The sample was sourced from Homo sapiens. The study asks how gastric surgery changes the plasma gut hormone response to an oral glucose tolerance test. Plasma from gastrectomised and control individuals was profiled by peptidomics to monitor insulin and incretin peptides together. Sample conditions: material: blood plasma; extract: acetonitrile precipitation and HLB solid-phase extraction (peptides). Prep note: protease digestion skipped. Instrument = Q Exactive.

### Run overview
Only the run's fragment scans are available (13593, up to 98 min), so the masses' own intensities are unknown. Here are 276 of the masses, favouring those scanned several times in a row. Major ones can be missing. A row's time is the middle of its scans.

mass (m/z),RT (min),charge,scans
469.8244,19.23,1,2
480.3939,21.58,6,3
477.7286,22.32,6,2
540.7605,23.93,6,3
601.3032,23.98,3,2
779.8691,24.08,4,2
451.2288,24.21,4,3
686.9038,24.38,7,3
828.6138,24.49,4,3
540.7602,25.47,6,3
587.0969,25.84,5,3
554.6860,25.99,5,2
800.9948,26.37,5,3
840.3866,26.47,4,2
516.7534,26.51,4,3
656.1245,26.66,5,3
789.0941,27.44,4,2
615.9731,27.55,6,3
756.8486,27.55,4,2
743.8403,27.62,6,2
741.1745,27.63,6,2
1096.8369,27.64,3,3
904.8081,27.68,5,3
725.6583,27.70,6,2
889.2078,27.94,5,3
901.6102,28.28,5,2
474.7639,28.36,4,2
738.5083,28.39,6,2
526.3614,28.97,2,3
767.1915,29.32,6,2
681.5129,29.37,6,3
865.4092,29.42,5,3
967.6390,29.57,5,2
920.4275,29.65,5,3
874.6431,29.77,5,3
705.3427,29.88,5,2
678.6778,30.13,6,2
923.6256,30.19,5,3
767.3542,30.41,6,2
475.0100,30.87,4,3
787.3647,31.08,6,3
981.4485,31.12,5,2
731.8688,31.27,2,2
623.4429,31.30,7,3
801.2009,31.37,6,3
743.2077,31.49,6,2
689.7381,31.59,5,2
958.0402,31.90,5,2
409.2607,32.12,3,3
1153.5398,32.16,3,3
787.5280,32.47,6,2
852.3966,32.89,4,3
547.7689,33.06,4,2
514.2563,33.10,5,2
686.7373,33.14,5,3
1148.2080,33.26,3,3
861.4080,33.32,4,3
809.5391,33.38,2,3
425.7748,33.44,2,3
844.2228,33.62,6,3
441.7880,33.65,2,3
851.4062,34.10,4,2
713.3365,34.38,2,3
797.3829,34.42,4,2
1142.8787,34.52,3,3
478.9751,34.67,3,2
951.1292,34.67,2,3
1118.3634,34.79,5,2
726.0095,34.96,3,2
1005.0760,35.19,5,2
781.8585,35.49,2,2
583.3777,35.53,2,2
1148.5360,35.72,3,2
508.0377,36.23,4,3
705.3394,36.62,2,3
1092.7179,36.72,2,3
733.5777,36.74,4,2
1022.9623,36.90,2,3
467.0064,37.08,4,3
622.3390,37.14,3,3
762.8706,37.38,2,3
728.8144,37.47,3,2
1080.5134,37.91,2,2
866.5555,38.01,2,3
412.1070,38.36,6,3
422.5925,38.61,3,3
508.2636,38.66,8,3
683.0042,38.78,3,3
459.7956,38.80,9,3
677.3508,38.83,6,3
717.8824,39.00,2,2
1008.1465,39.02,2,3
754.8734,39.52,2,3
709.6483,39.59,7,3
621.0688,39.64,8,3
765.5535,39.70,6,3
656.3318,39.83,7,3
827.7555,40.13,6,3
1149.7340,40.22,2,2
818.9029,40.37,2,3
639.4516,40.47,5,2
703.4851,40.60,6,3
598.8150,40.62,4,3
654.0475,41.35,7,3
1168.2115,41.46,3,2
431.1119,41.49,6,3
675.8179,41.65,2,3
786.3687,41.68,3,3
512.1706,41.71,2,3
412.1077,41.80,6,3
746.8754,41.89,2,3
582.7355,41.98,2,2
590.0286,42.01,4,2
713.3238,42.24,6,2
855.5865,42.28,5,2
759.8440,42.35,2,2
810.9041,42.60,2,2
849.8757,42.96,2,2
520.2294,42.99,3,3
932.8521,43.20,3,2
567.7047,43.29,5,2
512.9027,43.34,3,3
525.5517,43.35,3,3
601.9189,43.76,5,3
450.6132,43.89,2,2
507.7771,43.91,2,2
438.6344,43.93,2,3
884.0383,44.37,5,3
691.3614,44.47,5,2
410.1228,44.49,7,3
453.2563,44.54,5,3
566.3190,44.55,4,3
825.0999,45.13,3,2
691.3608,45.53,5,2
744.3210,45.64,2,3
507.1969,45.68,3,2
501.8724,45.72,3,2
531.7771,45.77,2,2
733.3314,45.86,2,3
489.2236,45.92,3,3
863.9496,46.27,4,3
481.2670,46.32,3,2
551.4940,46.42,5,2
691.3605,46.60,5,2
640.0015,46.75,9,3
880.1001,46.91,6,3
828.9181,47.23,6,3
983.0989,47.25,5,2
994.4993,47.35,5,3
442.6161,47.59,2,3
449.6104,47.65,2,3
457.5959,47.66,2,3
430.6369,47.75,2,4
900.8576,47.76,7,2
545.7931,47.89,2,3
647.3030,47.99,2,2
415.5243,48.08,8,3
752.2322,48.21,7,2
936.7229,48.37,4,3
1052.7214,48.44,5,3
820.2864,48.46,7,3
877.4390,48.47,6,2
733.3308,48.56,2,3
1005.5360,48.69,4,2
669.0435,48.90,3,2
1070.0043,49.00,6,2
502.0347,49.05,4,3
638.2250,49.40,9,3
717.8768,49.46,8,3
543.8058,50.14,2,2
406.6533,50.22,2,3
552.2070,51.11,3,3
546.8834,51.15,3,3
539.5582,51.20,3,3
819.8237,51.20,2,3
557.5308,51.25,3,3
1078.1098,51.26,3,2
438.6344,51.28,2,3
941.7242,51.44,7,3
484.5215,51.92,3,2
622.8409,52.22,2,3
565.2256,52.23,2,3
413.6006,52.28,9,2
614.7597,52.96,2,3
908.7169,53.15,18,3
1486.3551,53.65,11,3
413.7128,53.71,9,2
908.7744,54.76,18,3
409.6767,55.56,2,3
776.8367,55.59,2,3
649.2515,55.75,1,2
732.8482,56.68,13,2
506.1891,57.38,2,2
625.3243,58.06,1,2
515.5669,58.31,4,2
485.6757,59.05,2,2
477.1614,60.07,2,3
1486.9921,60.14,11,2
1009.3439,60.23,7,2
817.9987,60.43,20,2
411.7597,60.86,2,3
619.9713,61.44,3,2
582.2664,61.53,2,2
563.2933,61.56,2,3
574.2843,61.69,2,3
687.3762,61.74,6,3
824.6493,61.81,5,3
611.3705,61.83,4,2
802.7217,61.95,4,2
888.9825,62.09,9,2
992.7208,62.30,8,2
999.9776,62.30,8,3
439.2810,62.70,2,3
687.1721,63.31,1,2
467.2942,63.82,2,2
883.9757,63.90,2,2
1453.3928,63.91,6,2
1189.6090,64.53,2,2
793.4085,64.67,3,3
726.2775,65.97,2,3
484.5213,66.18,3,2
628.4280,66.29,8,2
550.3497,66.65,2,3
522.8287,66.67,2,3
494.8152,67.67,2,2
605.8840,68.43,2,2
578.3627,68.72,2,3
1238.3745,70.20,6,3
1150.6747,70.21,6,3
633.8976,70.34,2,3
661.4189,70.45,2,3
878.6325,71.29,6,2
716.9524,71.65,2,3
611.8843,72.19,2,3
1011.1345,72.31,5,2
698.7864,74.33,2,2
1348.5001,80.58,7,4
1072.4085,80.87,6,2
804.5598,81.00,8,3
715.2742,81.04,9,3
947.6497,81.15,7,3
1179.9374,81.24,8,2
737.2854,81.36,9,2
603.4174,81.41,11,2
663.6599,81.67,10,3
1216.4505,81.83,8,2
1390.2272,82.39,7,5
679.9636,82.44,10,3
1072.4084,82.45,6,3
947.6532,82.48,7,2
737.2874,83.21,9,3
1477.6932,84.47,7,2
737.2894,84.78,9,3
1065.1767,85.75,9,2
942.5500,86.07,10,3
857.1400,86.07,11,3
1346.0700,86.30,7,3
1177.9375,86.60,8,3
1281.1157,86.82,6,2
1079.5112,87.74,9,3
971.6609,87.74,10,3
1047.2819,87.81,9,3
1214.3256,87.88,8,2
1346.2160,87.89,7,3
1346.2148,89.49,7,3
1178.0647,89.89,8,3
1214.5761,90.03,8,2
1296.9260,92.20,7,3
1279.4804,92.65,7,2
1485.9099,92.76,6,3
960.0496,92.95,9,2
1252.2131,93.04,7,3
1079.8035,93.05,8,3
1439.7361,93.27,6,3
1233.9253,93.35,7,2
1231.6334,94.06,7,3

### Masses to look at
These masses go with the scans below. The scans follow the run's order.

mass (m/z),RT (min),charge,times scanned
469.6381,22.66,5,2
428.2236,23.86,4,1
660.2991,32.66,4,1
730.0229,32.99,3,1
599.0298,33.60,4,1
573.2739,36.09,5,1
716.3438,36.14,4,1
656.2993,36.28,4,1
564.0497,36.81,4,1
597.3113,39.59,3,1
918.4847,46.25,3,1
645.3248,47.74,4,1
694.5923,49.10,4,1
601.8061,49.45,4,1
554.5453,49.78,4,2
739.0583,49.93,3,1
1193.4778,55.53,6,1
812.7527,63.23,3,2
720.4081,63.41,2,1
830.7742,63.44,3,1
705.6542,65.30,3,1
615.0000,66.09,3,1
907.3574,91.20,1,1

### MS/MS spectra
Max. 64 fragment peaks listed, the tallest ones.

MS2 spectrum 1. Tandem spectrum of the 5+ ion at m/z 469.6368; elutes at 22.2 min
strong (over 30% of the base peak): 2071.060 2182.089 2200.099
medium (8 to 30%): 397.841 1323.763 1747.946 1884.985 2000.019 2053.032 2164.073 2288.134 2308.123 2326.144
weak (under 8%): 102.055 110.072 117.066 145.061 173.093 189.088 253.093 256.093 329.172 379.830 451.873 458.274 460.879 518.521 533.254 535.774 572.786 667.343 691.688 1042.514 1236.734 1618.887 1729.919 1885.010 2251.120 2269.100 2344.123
Plausible peptides:
1. GSEADHEGTHSTKRGHAKSRPV	strong
Annotated peaks:
* 2182.089 = y20-H2O+
* 2071.060 = y19+
* 2200.099 = y20+
* 1323.763 = y12+
* 2000.019 = y18+
* 1884.985 = y17+
* 1747.946 = y16+
* 2053.032 = y19-H2O+
* 1618.887 = y15+
* 145.061 = b2+
* 117.066 = a2+
* 110.072 = immonium H
* 1236.734 = y11+
* 1729.919 = y16-H2O+
* 667.343 = y18+++
* 2269.100 = y21-H2O+
* 102.055 = immonium E
* 189.088 = int ST
* 253.093 = int DH
* 256.093 = b3-H2O+
* 458.274 = y4+

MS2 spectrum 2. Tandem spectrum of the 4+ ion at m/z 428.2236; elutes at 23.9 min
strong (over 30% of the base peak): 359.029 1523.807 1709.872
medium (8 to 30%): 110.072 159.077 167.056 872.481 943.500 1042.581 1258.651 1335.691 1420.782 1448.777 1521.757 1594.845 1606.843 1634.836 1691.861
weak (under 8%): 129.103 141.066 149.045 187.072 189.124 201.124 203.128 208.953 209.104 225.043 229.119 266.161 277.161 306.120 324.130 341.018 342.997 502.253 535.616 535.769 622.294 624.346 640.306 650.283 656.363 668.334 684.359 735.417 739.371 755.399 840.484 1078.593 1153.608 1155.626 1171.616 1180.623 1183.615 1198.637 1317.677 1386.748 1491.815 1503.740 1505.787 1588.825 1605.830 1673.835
Plausible peptides:
1. DAHKSEVAHRFKDLG	very strong
Annotated peaks:
* 1709.872 = parent+
* 1523.807 = y13+
* 1594.845 = y14+
* 1606.843 = a14+
* 943.500 = y8+
* 1521.757 = b13+
* 159.077 = a2+
* 110.072 = immonium H
* 1042.581 = y9+
* 1258.651 = y11+
* 1634.836 = b14+
* 872.481 = y7+
* 1505.787 = y13-H2O+
* 1386.748 = y12+
* 1503.740 = b13-H2O+
* 324.130 = b3+
* 187.072 = b2+
* 189.124 = y2+
* 1171.616 = y10+
* 1153.608 = y10-H2O+
* 650.283 = b6-H2O+
* 306.120 = b3-H2O+
* 735.417 = y6+

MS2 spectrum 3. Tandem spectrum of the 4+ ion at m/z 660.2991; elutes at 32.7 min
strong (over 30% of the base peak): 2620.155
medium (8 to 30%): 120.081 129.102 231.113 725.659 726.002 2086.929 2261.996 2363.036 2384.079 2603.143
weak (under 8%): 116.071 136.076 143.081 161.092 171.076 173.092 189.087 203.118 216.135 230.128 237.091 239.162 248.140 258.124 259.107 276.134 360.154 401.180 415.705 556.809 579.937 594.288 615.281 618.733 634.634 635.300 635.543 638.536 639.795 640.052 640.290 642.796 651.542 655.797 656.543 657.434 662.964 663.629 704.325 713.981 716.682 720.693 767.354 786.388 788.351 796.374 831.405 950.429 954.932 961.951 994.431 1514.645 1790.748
Plausible peptides:
1. QFTSSTSYNRGDSTFESKSYKM[Oxidation]A	strong
Annotated peaks:
* 2261.996 = y20+
* 2363.036 = y21+
* 120.081 = immonium F
* 2384.079 = b21-H2O+
* 725.659 = y19+++
* 1790.748 = b16-H2O+
* 248.140 = a2+
* 1514.645 = b14-H2O+
* 237.091 = y2+
* 173.092 = y2-CH4SO+
* 360.154 = b3-NH3+
* 276.134 = b2+
* 615.281 = y5+
* 950.429 = y16++
* 655.797 = parent-H2O++++
* 788.351 = y21+++
* 415.705 = y7++
* 704.325 = b19+++
* 259.107 = b2-NH3+
* 662.964 = y17+++
* 136.076 = immonium Y
* 258.124 = b2-H2O+

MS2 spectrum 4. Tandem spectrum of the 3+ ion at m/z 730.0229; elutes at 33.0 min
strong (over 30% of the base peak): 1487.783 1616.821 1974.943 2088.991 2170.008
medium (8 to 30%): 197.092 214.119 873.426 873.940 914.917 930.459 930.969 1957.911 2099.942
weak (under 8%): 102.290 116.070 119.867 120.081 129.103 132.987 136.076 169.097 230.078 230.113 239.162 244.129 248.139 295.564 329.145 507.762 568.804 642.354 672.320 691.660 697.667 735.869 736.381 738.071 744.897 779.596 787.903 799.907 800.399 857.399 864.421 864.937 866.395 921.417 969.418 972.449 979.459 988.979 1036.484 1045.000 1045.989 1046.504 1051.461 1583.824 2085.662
Plausible peptides:
1. VNDNEEGFFSARGHRPLDK	strong
Annotated peaks:
* 1974.943 = y17+
* 1487.783 = y13+
* 2088.991 = y18+
* 1616.821 = y14+
* 930.969 = y16++ iso1
* 214.119 = b2+
* 1957.911 = y17-NH3+
* 930.459 = y16++
* 873.426 = y15++
* 197.092 = b2-NH3+
* 230.078 = int ND
* 799.907 = y14-H2O++
* 800.399 = y14-NH3++
* 1036.484 = y18-NH3++
* 864.421 = y15-H2O++
* 642.354 = y11++
* 864.937 = y15-NH3++
* 329.145 = b3+
* 120.081 = immonium F
* 1045.000 = y18++
* 129.103 = y1-H2O+
* 244.129 = y2-H2O+
* 979.459 = y17-NH3++

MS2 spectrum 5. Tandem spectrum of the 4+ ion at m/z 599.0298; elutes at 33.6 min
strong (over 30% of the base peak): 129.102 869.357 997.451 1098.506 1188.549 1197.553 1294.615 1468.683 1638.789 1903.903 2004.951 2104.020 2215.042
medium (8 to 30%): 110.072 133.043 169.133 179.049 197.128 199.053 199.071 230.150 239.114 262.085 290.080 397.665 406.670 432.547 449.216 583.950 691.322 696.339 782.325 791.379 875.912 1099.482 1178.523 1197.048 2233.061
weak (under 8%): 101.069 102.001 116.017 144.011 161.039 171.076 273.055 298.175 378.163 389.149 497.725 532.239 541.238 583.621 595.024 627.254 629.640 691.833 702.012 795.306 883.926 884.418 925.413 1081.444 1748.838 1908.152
Plausible peptides:
1. C[Carbamidomethyl]EVTHQGLSSPVTKSFNRGEC[Carbamidomethyl]	very strong
Annotated peaks:
* 1294.615 = y11+
* 869.357 = y7+
* 1638.789 = y15+
* 2104.020 = y19+
* 1468.683 = y13+
* 1098.506 = y9+
* 997.451 = y8+
* 1903.903 = y17+
* 2215.042 = b20+
* 2004.951 = y18+
* 290.080 = b2+
* 262.085 = a2+
* 1197.048 = parent++
* 133.043 = a1+
* 1099.482 = b10+
* 230.150 = int TK
* 2233.061 = y20+
* 110.072 = immonium H
* 179.049 = y1+
* 691.322 = y12++
* 782.325 = y6+
* 791.379 = y14++
* 406.670 = b7++
* 1178.523 = b11-H2O+
* 239.114 = int TH
* 169.133 = int PV-CO
* 197.128 = int PV
* 397.665 = b7-H2O++
* 1748.838 = y16-H2O+
* 101.069 = immonium Q
* 702.012 = y19+++
* 389.149 = b3+
* 627.254 = b5+
* 298.175 = int PVT
* 795.306 = b7-NH3+
* 925.413 = b8+
* 541.238 = b10-H2O++
* 497.725 = b9-H2O++
* 883.926 = y16++
* 378.163 = b6++
* 161.039 = y1-H2O+

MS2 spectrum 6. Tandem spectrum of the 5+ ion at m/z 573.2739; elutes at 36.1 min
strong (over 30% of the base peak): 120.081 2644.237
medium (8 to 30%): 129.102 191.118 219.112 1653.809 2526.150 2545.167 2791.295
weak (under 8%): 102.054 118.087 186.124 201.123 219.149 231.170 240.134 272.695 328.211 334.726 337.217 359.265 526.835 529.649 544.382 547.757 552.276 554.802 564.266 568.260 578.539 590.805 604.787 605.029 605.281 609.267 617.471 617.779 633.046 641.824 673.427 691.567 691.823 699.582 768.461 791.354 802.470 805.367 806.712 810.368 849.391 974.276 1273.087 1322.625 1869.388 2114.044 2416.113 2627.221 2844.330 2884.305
Plausible peptides:
1. AFVEKC[Carbamidomethyl]C[Carbamidomethyl]KADDKETC[Carbamidomethyl]FAEEGKKLV	very strong
Annotated peaks:
* 2644.237 = y22+
* 120.081 = immonium F
* 191.118 = a2+
* 219.112 = b2+
* 2791.295 = y23+
* 2545.167 = y21+
* 1653.809 = y14+
* 2627.221 = y22-NH3+
* 2416.113 = y20+
* 1273.087 = y21++
* 272.695 = y5++
* 102.054 = immonium E
* 118.087 = y1+
* 1322.625 = y22++
* 231.170 = y2+
* 328.211 = y6-H2O++
* 590.805 = y10++
* 802.470 = y7+
* 673.427 = y6+
* 544.382 = y5+
* 337.217 = y6++
* 791.354 = b13++
* 186.124 = int GK
* 359.265 = y3+
* 547.757 = b9++

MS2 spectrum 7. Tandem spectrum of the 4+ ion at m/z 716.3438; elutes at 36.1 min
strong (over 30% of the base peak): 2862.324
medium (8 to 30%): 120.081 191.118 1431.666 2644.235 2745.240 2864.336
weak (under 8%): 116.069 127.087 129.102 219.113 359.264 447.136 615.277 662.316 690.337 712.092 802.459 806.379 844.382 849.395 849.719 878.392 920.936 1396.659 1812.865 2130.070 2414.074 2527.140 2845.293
The same neutral mass as scan 6, at another charge and at about the same time. Recurring here: that scan's b2+, y3+, y7+ and y22+.
Plausible peptides:
1. AFVEKC[Carbamidomethyl]C[Carbamidomethyl]KADDKETC[Carbamidomethyl]FAEEGKKLV	weak
Annotated peaks:
* 2862.324 = parent+
* 2644.235 = y22+
* 1431.666 = parent++
* 191.118 = a2+
* 120.081 = immonium F
* 2745.240 = b23+
* 219.113 = b2+
* 2527.140 = y21-H2O+
* 712.092 = parent-NH3++++
* 802.459 = y7+
* 359.264 = y3+

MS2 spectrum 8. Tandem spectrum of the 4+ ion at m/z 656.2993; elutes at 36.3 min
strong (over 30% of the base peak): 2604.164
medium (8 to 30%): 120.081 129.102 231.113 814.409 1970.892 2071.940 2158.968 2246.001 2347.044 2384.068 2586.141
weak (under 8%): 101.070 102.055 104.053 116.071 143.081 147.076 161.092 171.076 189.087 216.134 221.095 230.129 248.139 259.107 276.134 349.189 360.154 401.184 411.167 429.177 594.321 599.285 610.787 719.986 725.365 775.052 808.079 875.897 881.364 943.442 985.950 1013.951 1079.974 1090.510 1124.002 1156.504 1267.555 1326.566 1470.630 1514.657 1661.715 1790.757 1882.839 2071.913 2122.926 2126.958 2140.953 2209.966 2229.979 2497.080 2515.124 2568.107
Compared with scan 3, this peptide measures about 16.00 Da lighter. Recurring here: that scan's b2+. Moved by the same mass: scan 3's y2+ to 221.095, y5+ to 599.285, y20+ to 2246.001, y21+ to 2347.044.
Plausible peptides:
1. QFTSSTSYNRGDSTFESKSYKMA	very strong
Annotated peaks:
* 2158.968 = y19+
* 2246.001 = y20+
* 2384.068 = b21-H2O+
* 2071.940 = y18+
* 2347.044 = y21+
* 1970.892 = y17+
* 120.081 = immonium F
* 814.409 = y7+
* 2515.124 = b22-H2O+
* 1790.757 = b16-H2O+
* 104.053 = immonium M
* 248.139 = a2+
* 1514.657 = b14-H2O+
* 221.095 = y2+
* 360.154 = b3-NH3+
* 161.092 = int TS-CO
* 2140.953 = y19-H2O+
* 189.087 = int TS
* 943.442 = y8+
* 599.285 = y5+
* 1661.715 = b15-H2O+
* 259.107 = b2-NH3+
* 171.076 = int TS-H2O
* 102.055 = immonium E
* 1079.974 = y19++
* 1326.566 = b12-H2O+
* 101.070 = a1+
* 276.134 = b2+
* 216.134 = int SK
* 985.950 = y17++
* 1090.510 = y9+
* 349.189 = y3+

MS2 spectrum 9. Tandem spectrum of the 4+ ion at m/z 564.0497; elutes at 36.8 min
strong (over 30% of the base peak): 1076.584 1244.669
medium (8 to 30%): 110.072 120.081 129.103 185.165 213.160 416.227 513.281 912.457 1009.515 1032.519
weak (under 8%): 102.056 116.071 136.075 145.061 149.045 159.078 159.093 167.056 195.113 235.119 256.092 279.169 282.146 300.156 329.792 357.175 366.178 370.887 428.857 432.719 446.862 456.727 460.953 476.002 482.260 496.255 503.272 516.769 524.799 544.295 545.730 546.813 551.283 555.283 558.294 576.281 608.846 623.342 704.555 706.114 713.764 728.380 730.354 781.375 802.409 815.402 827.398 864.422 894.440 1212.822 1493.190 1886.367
Plausible peptides:
1. LVSSKPQAHGAPAPPSGSAPHFL	strong
Annotated peaks:
* 1244.669 = b13+
* 1076.584 = b11+
* 185.165 = a2+
* 120.081 = immonium F
* 912.457 = y9+
* 1009.515 = y10+
* 213.160 = b2+
* 416.227 = y3+
* 513.281 = y4+
* 110.072 = immonium H
* 496.255 = y10-H2O++
* 815.402 = y8+
* 235.119 = int PH
* 503.272 = b10++
* 894.440 = y9-H2O+
* 728.380 = y7+
* 456.727 = y9++
* 145.061 = int SG
* 279.169 = y2+
* 282.146 = int PPS
* 195.113 = int PP

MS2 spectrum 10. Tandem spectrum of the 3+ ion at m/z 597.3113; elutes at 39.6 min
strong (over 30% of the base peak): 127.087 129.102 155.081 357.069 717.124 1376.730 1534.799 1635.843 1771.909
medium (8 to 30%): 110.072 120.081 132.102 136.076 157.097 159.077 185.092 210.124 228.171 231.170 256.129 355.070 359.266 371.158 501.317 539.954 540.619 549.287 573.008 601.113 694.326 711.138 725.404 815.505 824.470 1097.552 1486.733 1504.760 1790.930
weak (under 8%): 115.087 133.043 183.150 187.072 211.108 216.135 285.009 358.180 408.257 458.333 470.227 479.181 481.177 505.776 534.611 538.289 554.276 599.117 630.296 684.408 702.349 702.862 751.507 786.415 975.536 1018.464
Plausible peptides:
1. GPTGTGESKC[Carbamidomethyl]PLM[Oxidation]VKVL	very strong
Annotated peaks:
* 1635.843 = y15+
* 127.087 = a2+
* 1534.799 = y14+
* 155.081 = b2+
* 1376.730 = y12+
* 256.129 = b3+
* 815.505 = y7+
* 359.266 = y3+
* 132.102 = y1+
* 231.170 = y2+
* 133.043 = immonium C(cam)
* 975.536 = y8+
* 408.257 = y7++
* 684.408 = int PLM[Oxidation]VKV
* 358.180 = int PLM[Oxidation]
* 751.507 = y7-CH4SO+
* 458.333 = y4+

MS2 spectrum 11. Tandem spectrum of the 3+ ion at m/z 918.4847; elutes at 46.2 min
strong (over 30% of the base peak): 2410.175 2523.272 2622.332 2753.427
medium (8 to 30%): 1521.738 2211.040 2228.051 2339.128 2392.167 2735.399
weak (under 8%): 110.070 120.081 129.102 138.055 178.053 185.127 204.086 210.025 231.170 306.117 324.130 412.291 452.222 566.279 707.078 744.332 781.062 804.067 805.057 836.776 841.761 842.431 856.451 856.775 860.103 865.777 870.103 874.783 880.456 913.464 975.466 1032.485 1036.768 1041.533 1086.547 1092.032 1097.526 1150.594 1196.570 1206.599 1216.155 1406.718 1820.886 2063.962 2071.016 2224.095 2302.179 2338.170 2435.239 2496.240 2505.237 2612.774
Compared with scan 2, this peptide measures about 1043.57 Da heavier. Shared peaks include that scan's b3+ and b13+. Shifted by that mass: that scan's y11+ to 2302.179 (y20+ here).
Plausible peptides:
1. DAHKSEVAHRFKDLGEENFKALVL	very strong
Annotated peaks:
* 2753.427 = parent+
* 2622.332 = b23+
* 2523.272 = b22+
* 2410.175 = b21+
* 2392.167 = b21-H2O+
* 2211.040 = b19+
* 2339.128 = b20+
* 1521.738 = b13+
* 2302.179 = y20+
* 2505.237 = b22-H2O+
* 324.130 = b3+
* 110.070 = immonium H
* 2063.962 = b18+
* 1820.886 = b16+
* 1406.718 = b12+
* 975.466 = b9+
* 452.222 = b4+
* 856.451 = y22+++
* 185.127 = int AL
* 1032.485 = b18++
* 231.170 = y2+
* 1196.570 = b21-H2O++
* 566.279 = b10++
* 1097.526 = b19-NH3++
* 306.117 = b3-H2O+
* 120.081 = immonium F
* 412.291 = int KALV

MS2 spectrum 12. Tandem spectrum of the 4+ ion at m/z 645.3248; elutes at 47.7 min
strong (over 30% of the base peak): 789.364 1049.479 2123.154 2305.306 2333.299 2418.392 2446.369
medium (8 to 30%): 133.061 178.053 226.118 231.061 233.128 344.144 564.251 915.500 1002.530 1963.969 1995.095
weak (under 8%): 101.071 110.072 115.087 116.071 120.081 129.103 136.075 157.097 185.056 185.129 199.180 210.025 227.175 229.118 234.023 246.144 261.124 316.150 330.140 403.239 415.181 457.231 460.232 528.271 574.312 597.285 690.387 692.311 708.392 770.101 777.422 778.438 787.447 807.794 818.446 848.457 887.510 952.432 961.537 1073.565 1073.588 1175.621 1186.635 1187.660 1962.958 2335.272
Plausible peptides:
1. DDILASPPRLPEPQPYPGAPHHSS	very strong
Annotated peaks:
* 789.364 = y8+
* 1049.479 = y10+
* 344.144 = b3+
* 226.118 = int PGA
* 564.251 = y5+
* 231.061 = b2+
* 1963.969 = y18+
* 316.150 = a3+
* 457.231 = b4+
* 136.075 = immonium Y
* 597.285 = b6-H2O+
* 110.072 = immonium H
* 528.271 = b5+
* 330.140 = y3+
* 952.432 = y9+
* 101.071 = immonium Q
* 460.232 = int PGAPH
* 692.311 = y7+

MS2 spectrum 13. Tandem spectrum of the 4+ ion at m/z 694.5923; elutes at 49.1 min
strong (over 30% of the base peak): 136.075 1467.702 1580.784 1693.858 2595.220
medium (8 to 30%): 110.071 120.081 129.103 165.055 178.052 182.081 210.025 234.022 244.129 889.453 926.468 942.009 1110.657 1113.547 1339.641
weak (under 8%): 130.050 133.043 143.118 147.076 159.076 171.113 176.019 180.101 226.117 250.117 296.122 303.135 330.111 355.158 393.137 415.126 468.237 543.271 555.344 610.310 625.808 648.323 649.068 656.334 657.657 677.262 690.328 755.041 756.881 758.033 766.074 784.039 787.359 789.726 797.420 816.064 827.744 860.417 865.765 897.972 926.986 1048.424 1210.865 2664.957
Plausible peptides:
1. NGPYRQLFHPEQLITGKEDAANNY	strong
Annotated peaks:
* 1467.702 = b12+
* 1580.784 = b13+
* 1693.858 = b14+
* 136.075 = immonium Y
* 1113.547 = b9+
* 120.081 = immonium F
* 182.081 = y1+
* 1339.641 = b11+
* 110.071 = immonium H
* 889.453 = b15-NH3++
* 926.468 = b16++
* 355.158 = int PEQ
* 897.972 = b15++
* 296.122 = y2+
* 393.137 = y3-NH3+
* 159.076 = int TG
* 690.328 = parent-NH3++++

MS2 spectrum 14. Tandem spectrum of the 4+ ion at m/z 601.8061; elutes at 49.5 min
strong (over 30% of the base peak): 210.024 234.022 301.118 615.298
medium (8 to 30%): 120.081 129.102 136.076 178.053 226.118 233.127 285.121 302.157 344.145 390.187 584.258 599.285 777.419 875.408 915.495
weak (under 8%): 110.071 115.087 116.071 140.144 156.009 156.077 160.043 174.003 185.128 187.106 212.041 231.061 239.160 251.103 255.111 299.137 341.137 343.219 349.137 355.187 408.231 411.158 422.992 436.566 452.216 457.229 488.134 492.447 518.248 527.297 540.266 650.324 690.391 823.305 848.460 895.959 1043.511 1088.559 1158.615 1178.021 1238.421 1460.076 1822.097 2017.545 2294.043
Compared with scan 12, this peptide measures about 174.07 Da lighter. Recurring here: that scan's b2+, b3+ and b4+. Moved by the same mass: scan 12's y7+ to 518.248 (y5+ here), y10+ to 875.408 (y8+ here).
Plausible peptides:
1. DDILASPPRLPEPQPYPGAPHH	strong
Annotated peaks:
* 615.298 = b6+
* 344.145 = b3+
* 875.408 = y8+
* 390.187 = y3+
* 226.118 = int PGA
* 136.076 = immonium Y
* 231.061 = b2+
* 110.071 = immonium H
* 156.077 = y1+
* 1158.615 = b11-NH3+
* 518.248 = y5+
* 690.391 = int PPRLPE
* 457.229 = b4+
* 452.216 = int PEPQ

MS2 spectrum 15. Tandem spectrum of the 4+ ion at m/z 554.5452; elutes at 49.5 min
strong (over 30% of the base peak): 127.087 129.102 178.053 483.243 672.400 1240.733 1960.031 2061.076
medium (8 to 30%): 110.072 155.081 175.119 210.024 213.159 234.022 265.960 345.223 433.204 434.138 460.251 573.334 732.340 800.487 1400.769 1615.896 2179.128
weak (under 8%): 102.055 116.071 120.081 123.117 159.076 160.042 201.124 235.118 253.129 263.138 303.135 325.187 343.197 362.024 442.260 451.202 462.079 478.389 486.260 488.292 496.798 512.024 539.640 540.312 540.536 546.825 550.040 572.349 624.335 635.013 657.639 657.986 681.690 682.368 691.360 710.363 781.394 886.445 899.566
Compared with scan 10, this peptide measures about 425.24 Da heavier. The peaks in common include that scan's b2+. Moved by the same mass: scan 10's y7+ to 1240.733 (y11+ here), y8+ to 1400.769 (y12+ here), y14+ to 1960.031 (y18+ here), y15+ to 2061.076 (y19+ here).
Plausible peptides:
1. GPTGTGESKC[Carbamidomethyl]PLMVKVLDAVR	very strong
Annotated peaks:
* 2061.076 = y19+
* 1960.031 = y18+
* 127.087 = a2+
* 1240.733 = y11+
* 672.400 = y6+
* 573.334 = y5+
* 155.081 = b2+
* 800.487 = y7+
* 1400.769 = y12+
* 345.223 = y3+
* 1615.896 = y14+
* 460.251 = y4+
* 213.159 = int VL
* 175.119 = y1+
* 635.013 = y17+++
* 102.055 = immonium E
* 159.076 = int TG
* 550.040 = parent-H2O++++
* 899.566 = y8+
* 572.349 = y10++

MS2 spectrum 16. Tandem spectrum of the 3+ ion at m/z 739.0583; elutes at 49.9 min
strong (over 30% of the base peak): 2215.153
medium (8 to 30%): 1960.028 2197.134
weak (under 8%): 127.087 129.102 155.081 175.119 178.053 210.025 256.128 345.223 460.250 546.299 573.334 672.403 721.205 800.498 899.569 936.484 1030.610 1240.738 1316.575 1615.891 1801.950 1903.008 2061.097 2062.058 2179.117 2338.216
The same neutral mass as scan 15, in a different charge state and at about the same time. The peaks in common include that scan's y5+, y6+, y7+, y8+, y11+, y14+, y18+ and y19+.
Plausible peptides:
1. GPTGTGESKC[Carbamidomethyl]PLMVKVLDAVR	very strong
Annotated peaks:
* 2215.153 = parent+
* 1960.028 = y18+
* 1801.950 = y16+
* 800.498 = y7+
* 2061.097 = y19+
* 672.403 = y6+
* 1615.891 = y14+
* 1240.738 = y11+
* 345.223 = y3+
* 1903.008 = y17+
* 899.569 = y8+
* 573.334 = y5+
* 127.087 = a2+
* 155.081 = b2+
* 1030.610 = y9+
* 256.128 = b3+
* 175.119 = y1+
* 460.250 = y4+

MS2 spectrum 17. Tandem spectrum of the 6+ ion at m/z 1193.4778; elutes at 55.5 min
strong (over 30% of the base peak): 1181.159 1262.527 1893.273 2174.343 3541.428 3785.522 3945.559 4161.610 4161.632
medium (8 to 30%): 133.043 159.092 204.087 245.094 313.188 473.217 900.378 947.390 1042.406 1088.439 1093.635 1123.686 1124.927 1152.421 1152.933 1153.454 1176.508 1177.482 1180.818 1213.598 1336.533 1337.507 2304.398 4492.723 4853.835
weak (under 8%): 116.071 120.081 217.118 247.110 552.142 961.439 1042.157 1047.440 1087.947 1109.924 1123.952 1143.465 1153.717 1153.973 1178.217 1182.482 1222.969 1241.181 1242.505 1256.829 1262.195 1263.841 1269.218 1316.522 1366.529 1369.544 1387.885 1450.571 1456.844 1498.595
Plausible peptides: no reliable match

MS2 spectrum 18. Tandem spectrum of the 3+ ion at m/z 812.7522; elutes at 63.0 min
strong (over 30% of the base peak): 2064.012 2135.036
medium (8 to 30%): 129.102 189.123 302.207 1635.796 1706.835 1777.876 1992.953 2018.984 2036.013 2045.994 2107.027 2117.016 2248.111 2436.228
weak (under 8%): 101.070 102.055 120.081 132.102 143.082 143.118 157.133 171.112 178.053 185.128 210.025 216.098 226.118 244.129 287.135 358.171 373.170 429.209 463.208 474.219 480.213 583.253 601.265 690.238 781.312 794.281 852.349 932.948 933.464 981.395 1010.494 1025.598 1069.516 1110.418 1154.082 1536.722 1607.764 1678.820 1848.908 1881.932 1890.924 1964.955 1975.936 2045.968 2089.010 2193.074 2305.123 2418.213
Plausible peptides:
1. DKETC[Carbamidomethyl]FAEEGKKLVAASQAALGL	very strong
Annotated peaks:
* 2135.036 = b20+
* 2064.012 = b19+
* 2248.111 = b21+
* 2117.016 = b20-H2O+
* 1992.953 = b18+
* 1777.876 = b16+
* 2045.994 = b19-H2O+
* 1706.835 = b15+
* 189.123 = y2+
* 2036.013 = a19+
* 1635.796 = b14+
* 302.207 = y3+
* 2436.228 = parent+
* 171.112 = y2-H2O+
* 2305.123 = b22+
* 1964.955 = a18+
* 132.102 = y1+
* 852.349 = b7+
* 120.081 = immonium F
* 1536.722 = b13+
* 981.395 = b8+
* 216.098 = int SQ
* 226.118 = b2-H2O+
* 244.129 = b2+
* 185.128 = int AL
* 287.135 = int ASQ
* 1975.936 = b18-NH3+
* 358.171 = int AASQ
* 781.312 = b6+
* 101.070 = immonium Q
* 932.948 = b17++
* 373.170 = b3+
* 157.133 = int AL-CO
* 474.219 = b4+
* 102.055 = immonium E
* 143.082 = int AA

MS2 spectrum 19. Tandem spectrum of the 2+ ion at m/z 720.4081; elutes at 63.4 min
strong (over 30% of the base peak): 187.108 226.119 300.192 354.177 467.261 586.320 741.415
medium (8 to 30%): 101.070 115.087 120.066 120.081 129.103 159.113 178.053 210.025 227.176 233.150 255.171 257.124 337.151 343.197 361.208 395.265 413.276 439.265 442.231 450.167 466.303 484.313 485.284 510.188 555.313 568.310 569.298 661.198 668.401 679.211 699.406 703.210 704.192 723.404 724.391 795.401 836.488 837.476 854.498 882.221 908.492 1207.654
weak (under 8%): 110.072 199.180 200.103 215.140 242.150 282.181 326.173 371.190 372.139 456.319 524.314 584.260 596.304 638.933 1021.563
Plausible peptides:
1. SVLLAQELPQQLT	very strong
Annotated peaks:
* 354.177 = int PQQ
* 300.192 = b3+
* 586.320 = y5+
* 187.108 = b2+
* 467.261 = int LPQQ
* 226.119 = int PQ
* 741.415 = b7+
* 854.498 = b8+
* 413.276 = b4+
* 159.113 = a2+
* 233.150 = y2+
* 569.298 = y5-NH3+
* 723.404 = b7-H2O+
* 466.303 = b5-H2O+
* 484.313 = b5+
* 699.406 = y6+
* 343.197 = y3-H2O+
* 101.070 = immonium Q
* 836.488 = b8-H2O+
* 395.265 = b4-H2O+
* 442.231 = int LAQE
* 361.208 = y3+
* 568.310 = y5-H2O+
* 120.066 = y1+
* 724.391 = b7-NH3+
* 227.176 = int LL
* 837.476 = b8-NH3+
* 257.124 = int QQ
* 200.103 = int AQ
* 215.140 = y2-H2O+
* 242.150 = int QL
* 456.319 = a5+
* 371.190 = int QEL
* 282.181 = b3-H2O+
* 199.180 = int LL-CO

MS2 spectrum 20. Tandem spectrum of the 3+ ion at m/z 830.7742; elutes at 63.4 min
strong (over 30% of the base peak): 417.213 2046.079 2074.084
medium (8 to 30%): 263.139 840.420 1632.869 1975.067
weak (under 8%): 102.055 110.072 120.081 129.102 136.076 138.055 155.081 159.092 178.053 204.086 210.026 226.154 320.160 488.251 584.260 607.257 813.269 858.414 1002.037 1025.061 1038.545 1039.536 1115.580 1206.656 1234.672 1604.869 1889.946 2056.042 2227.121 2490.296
Plausible peptides:
1. DVSRPAVDPAANRLGLPC[Carbamidomethyl]LAPGPF	strong
Annotated peaks:
* 2074.084 = b20+
* 417.213 = y4+
* 2046.079 = a20+
* 263.139 = y2+
* 840.420 = b8+
* 1632.869 = b16+
* 320.160 = y3+
* 120.081 = immonium F
* 1002.037 = b19++
* 155.081 = int PG
* 1889.946 = b18+
* 488.251 = y5+
* 858.414 = y8+
* 2490.296 = parent+

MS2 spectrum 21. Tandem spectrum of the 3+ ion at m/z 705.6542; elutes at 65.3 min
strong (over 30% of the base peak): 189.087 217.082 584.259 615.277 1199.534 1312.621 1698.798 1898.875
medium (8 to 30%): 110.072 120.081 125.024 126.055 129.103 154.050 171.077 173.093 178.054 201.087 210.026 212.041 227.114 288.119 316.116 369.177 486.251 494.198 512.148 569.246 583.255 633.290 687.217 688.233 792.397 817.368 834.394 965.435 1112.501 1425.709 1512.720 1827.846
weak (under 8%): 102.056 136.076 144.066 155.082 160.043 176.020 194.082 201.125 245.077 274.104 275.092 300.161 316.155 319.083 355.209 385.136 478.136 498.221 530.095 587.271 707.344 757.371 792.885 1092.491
Plausible peptides:
1. SEAEDASLLSFMQGYMKHA	very strong
Annotated peaks:
* 217.082 = b2+
* 189.087 = a2+
* 1898.875 = y17+
* 1199.534 = y10+
* 1312.621 = y11+
* 1698.798 = y15+
* 1827.846 = y16+
* 1112.501 = y9+
* 227.114 = y2+
* 120.081 = immonium F
* 288.119 = b3+
* 965.435 = y8+
* 316.116 = int AED
* 201.087 = int EA
* 110.072 = immonium H
* 817.368 = y7-NH3+
* 486.251 = y4+
* 173.093 = int EA-CO
* 792.397 = y14++
* 834.394 = y7+
* 1425.709 = y12+
* 136.076 = immonium Y
* 201.125 = int SL
* 102.056 = immonium E
* 274.104 = int DAS
* 355.209 = y3+
* 245.077 = int ED

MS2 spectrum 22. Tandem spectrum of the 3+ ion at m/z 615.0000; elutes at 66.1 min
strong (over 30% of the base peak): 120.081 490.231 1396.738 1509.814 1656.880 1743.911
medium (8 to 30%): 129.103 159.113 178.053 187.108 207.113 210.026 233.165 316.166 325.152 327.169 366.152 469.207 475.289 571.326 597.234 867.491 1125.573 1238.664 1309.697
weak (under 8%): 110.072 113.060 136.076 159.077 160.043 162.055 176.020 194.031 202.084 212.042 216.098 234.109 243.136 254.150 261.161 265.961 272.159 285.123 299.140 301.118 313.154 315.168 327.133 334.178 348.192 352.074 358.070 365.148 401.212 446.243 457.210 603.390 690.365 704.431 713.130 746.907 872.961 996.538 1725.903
Plausible peptides:
1. VSFLSALEEYTKKLNT	very strong
Annotated peaks:
* 1396.738 = y12+
* 120.081 = immonium F
* 1743.911 = y15+
* 1509.814 = y13+
* 1656.880 = y14+
* 159.113 = a2+
* 187.108 = b2+
* 316.166 = b3-H2O+
* 233.165 = int FL-CO
* 1125.573 = y9+
* 1238.664 = y10+
* 1309.697 = y11+
* 867.491 = y7+
* 475.289 = y4+
* 272.159 = int LSA
* 261.161 = int FL
* 996.538 = y8+
* 334.178 = b3+
* 1725.903 = y15-H2O+
* 136.076 = immonium Y
* 746.907 = y13-NH3++
* 704.431 = y6+
* 243.136 = int LE
* 234.109 = y2+
* 216.098 = y2-H2O+
* 159.077 = int SA
* 690.365 = y12-NH3++
* 254.150 = int LSA-H2O
* 603.390 = y5+
* 348.192 = int SFL

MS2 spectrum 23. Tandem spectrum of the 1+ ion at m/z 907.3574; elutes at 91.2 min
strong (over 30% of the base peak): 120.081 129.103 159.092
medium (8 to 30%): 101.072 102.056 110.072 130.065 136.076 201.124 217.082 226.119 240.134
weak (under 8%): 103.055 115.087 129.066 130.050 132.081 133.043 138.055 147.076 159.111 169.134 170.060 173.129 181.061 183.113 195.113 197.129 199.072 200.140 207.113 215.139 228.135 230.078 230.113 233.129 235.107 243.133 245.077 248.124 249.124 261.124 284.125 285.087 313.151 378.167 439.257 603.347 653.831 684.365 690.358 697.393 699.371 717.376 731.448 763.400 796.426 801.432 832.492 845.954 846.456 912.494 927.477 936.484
Plausible peptides:
1. MADGGGGGGTGA	weak
Annotated peaks:
* 147.076 = y2+
* 230.113 = y3-H2O+
* 129.066 = y2-H2O+
* 248.124 = y3+

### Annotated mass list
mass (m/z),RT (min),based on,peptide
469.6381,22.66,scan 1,GSEADHEGTHSTKRGHAKSRPV
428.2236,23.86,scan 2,DAHKSEVAHRFKDLG
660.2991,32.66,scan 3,QFTSSTSYNRGDSTFESKSYKM[Oxidation]A
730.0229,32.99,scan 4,VNDNEEGFFSARGHRPLDK
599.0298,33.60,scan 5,C[Carbamidomethyl]EVTHQGLSSPVTKSFNRGEC[Carbamidomethyl]
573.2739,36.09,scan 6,AFVEKC[Carbamidomethyl]C[Carbamidomethyl]KADDKETC[Carbamidomethyl]FAEEGKKLV
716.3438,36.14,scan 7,AFVEKC[Carbamidomethyl]C[Carbamidomethyl]KADDKETC[Carbamidomethyl]FAEEGKKLV (uncertain)
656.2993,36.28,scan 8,QFTSSTSYNRGDSTFESKSYKMA
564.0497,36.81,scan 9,LVSSKPQAHGAPAPPSGSAPHFL
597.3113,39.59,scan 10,GPTGTGESKC[Carbamidomethyl]PLM[Oxidation]VKVL
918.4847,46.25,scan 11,DAHKSEVAHRFKDLGEENFKALVL
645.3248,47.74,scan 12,DDILASPPRLPEPQPYPGAPHHSS
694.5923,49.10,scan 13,NGPYRQLFHPEQLITGKEDAANNY
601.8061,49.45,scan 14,DDILASPPRLPEPQPYPGAPHH
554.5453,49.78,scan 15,GPTGTGESKC[Carbamidomethyl]PLMVKVLDAVR
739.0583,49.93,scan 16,GPTGTGESKC[Carbamidomethyl]PLMVKVLDAVR
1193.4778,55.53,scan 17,unknown
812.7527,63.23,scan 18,DKETC[Carbamidomethyl]FAEEGKKLVAASQAALGL
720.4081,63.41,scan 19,SVLLAQELPQQLT
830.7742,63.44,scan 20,DVSRPAVDPAANRLGLPC[Carbamidomethyl]LAPGPF
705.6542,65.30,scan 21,SEAEDASLLSFMQGYMKHA
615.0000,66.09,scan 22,VSFLSALEEYTKKLNT
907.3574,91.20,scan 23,MADGGGGGGTGA (uncertain)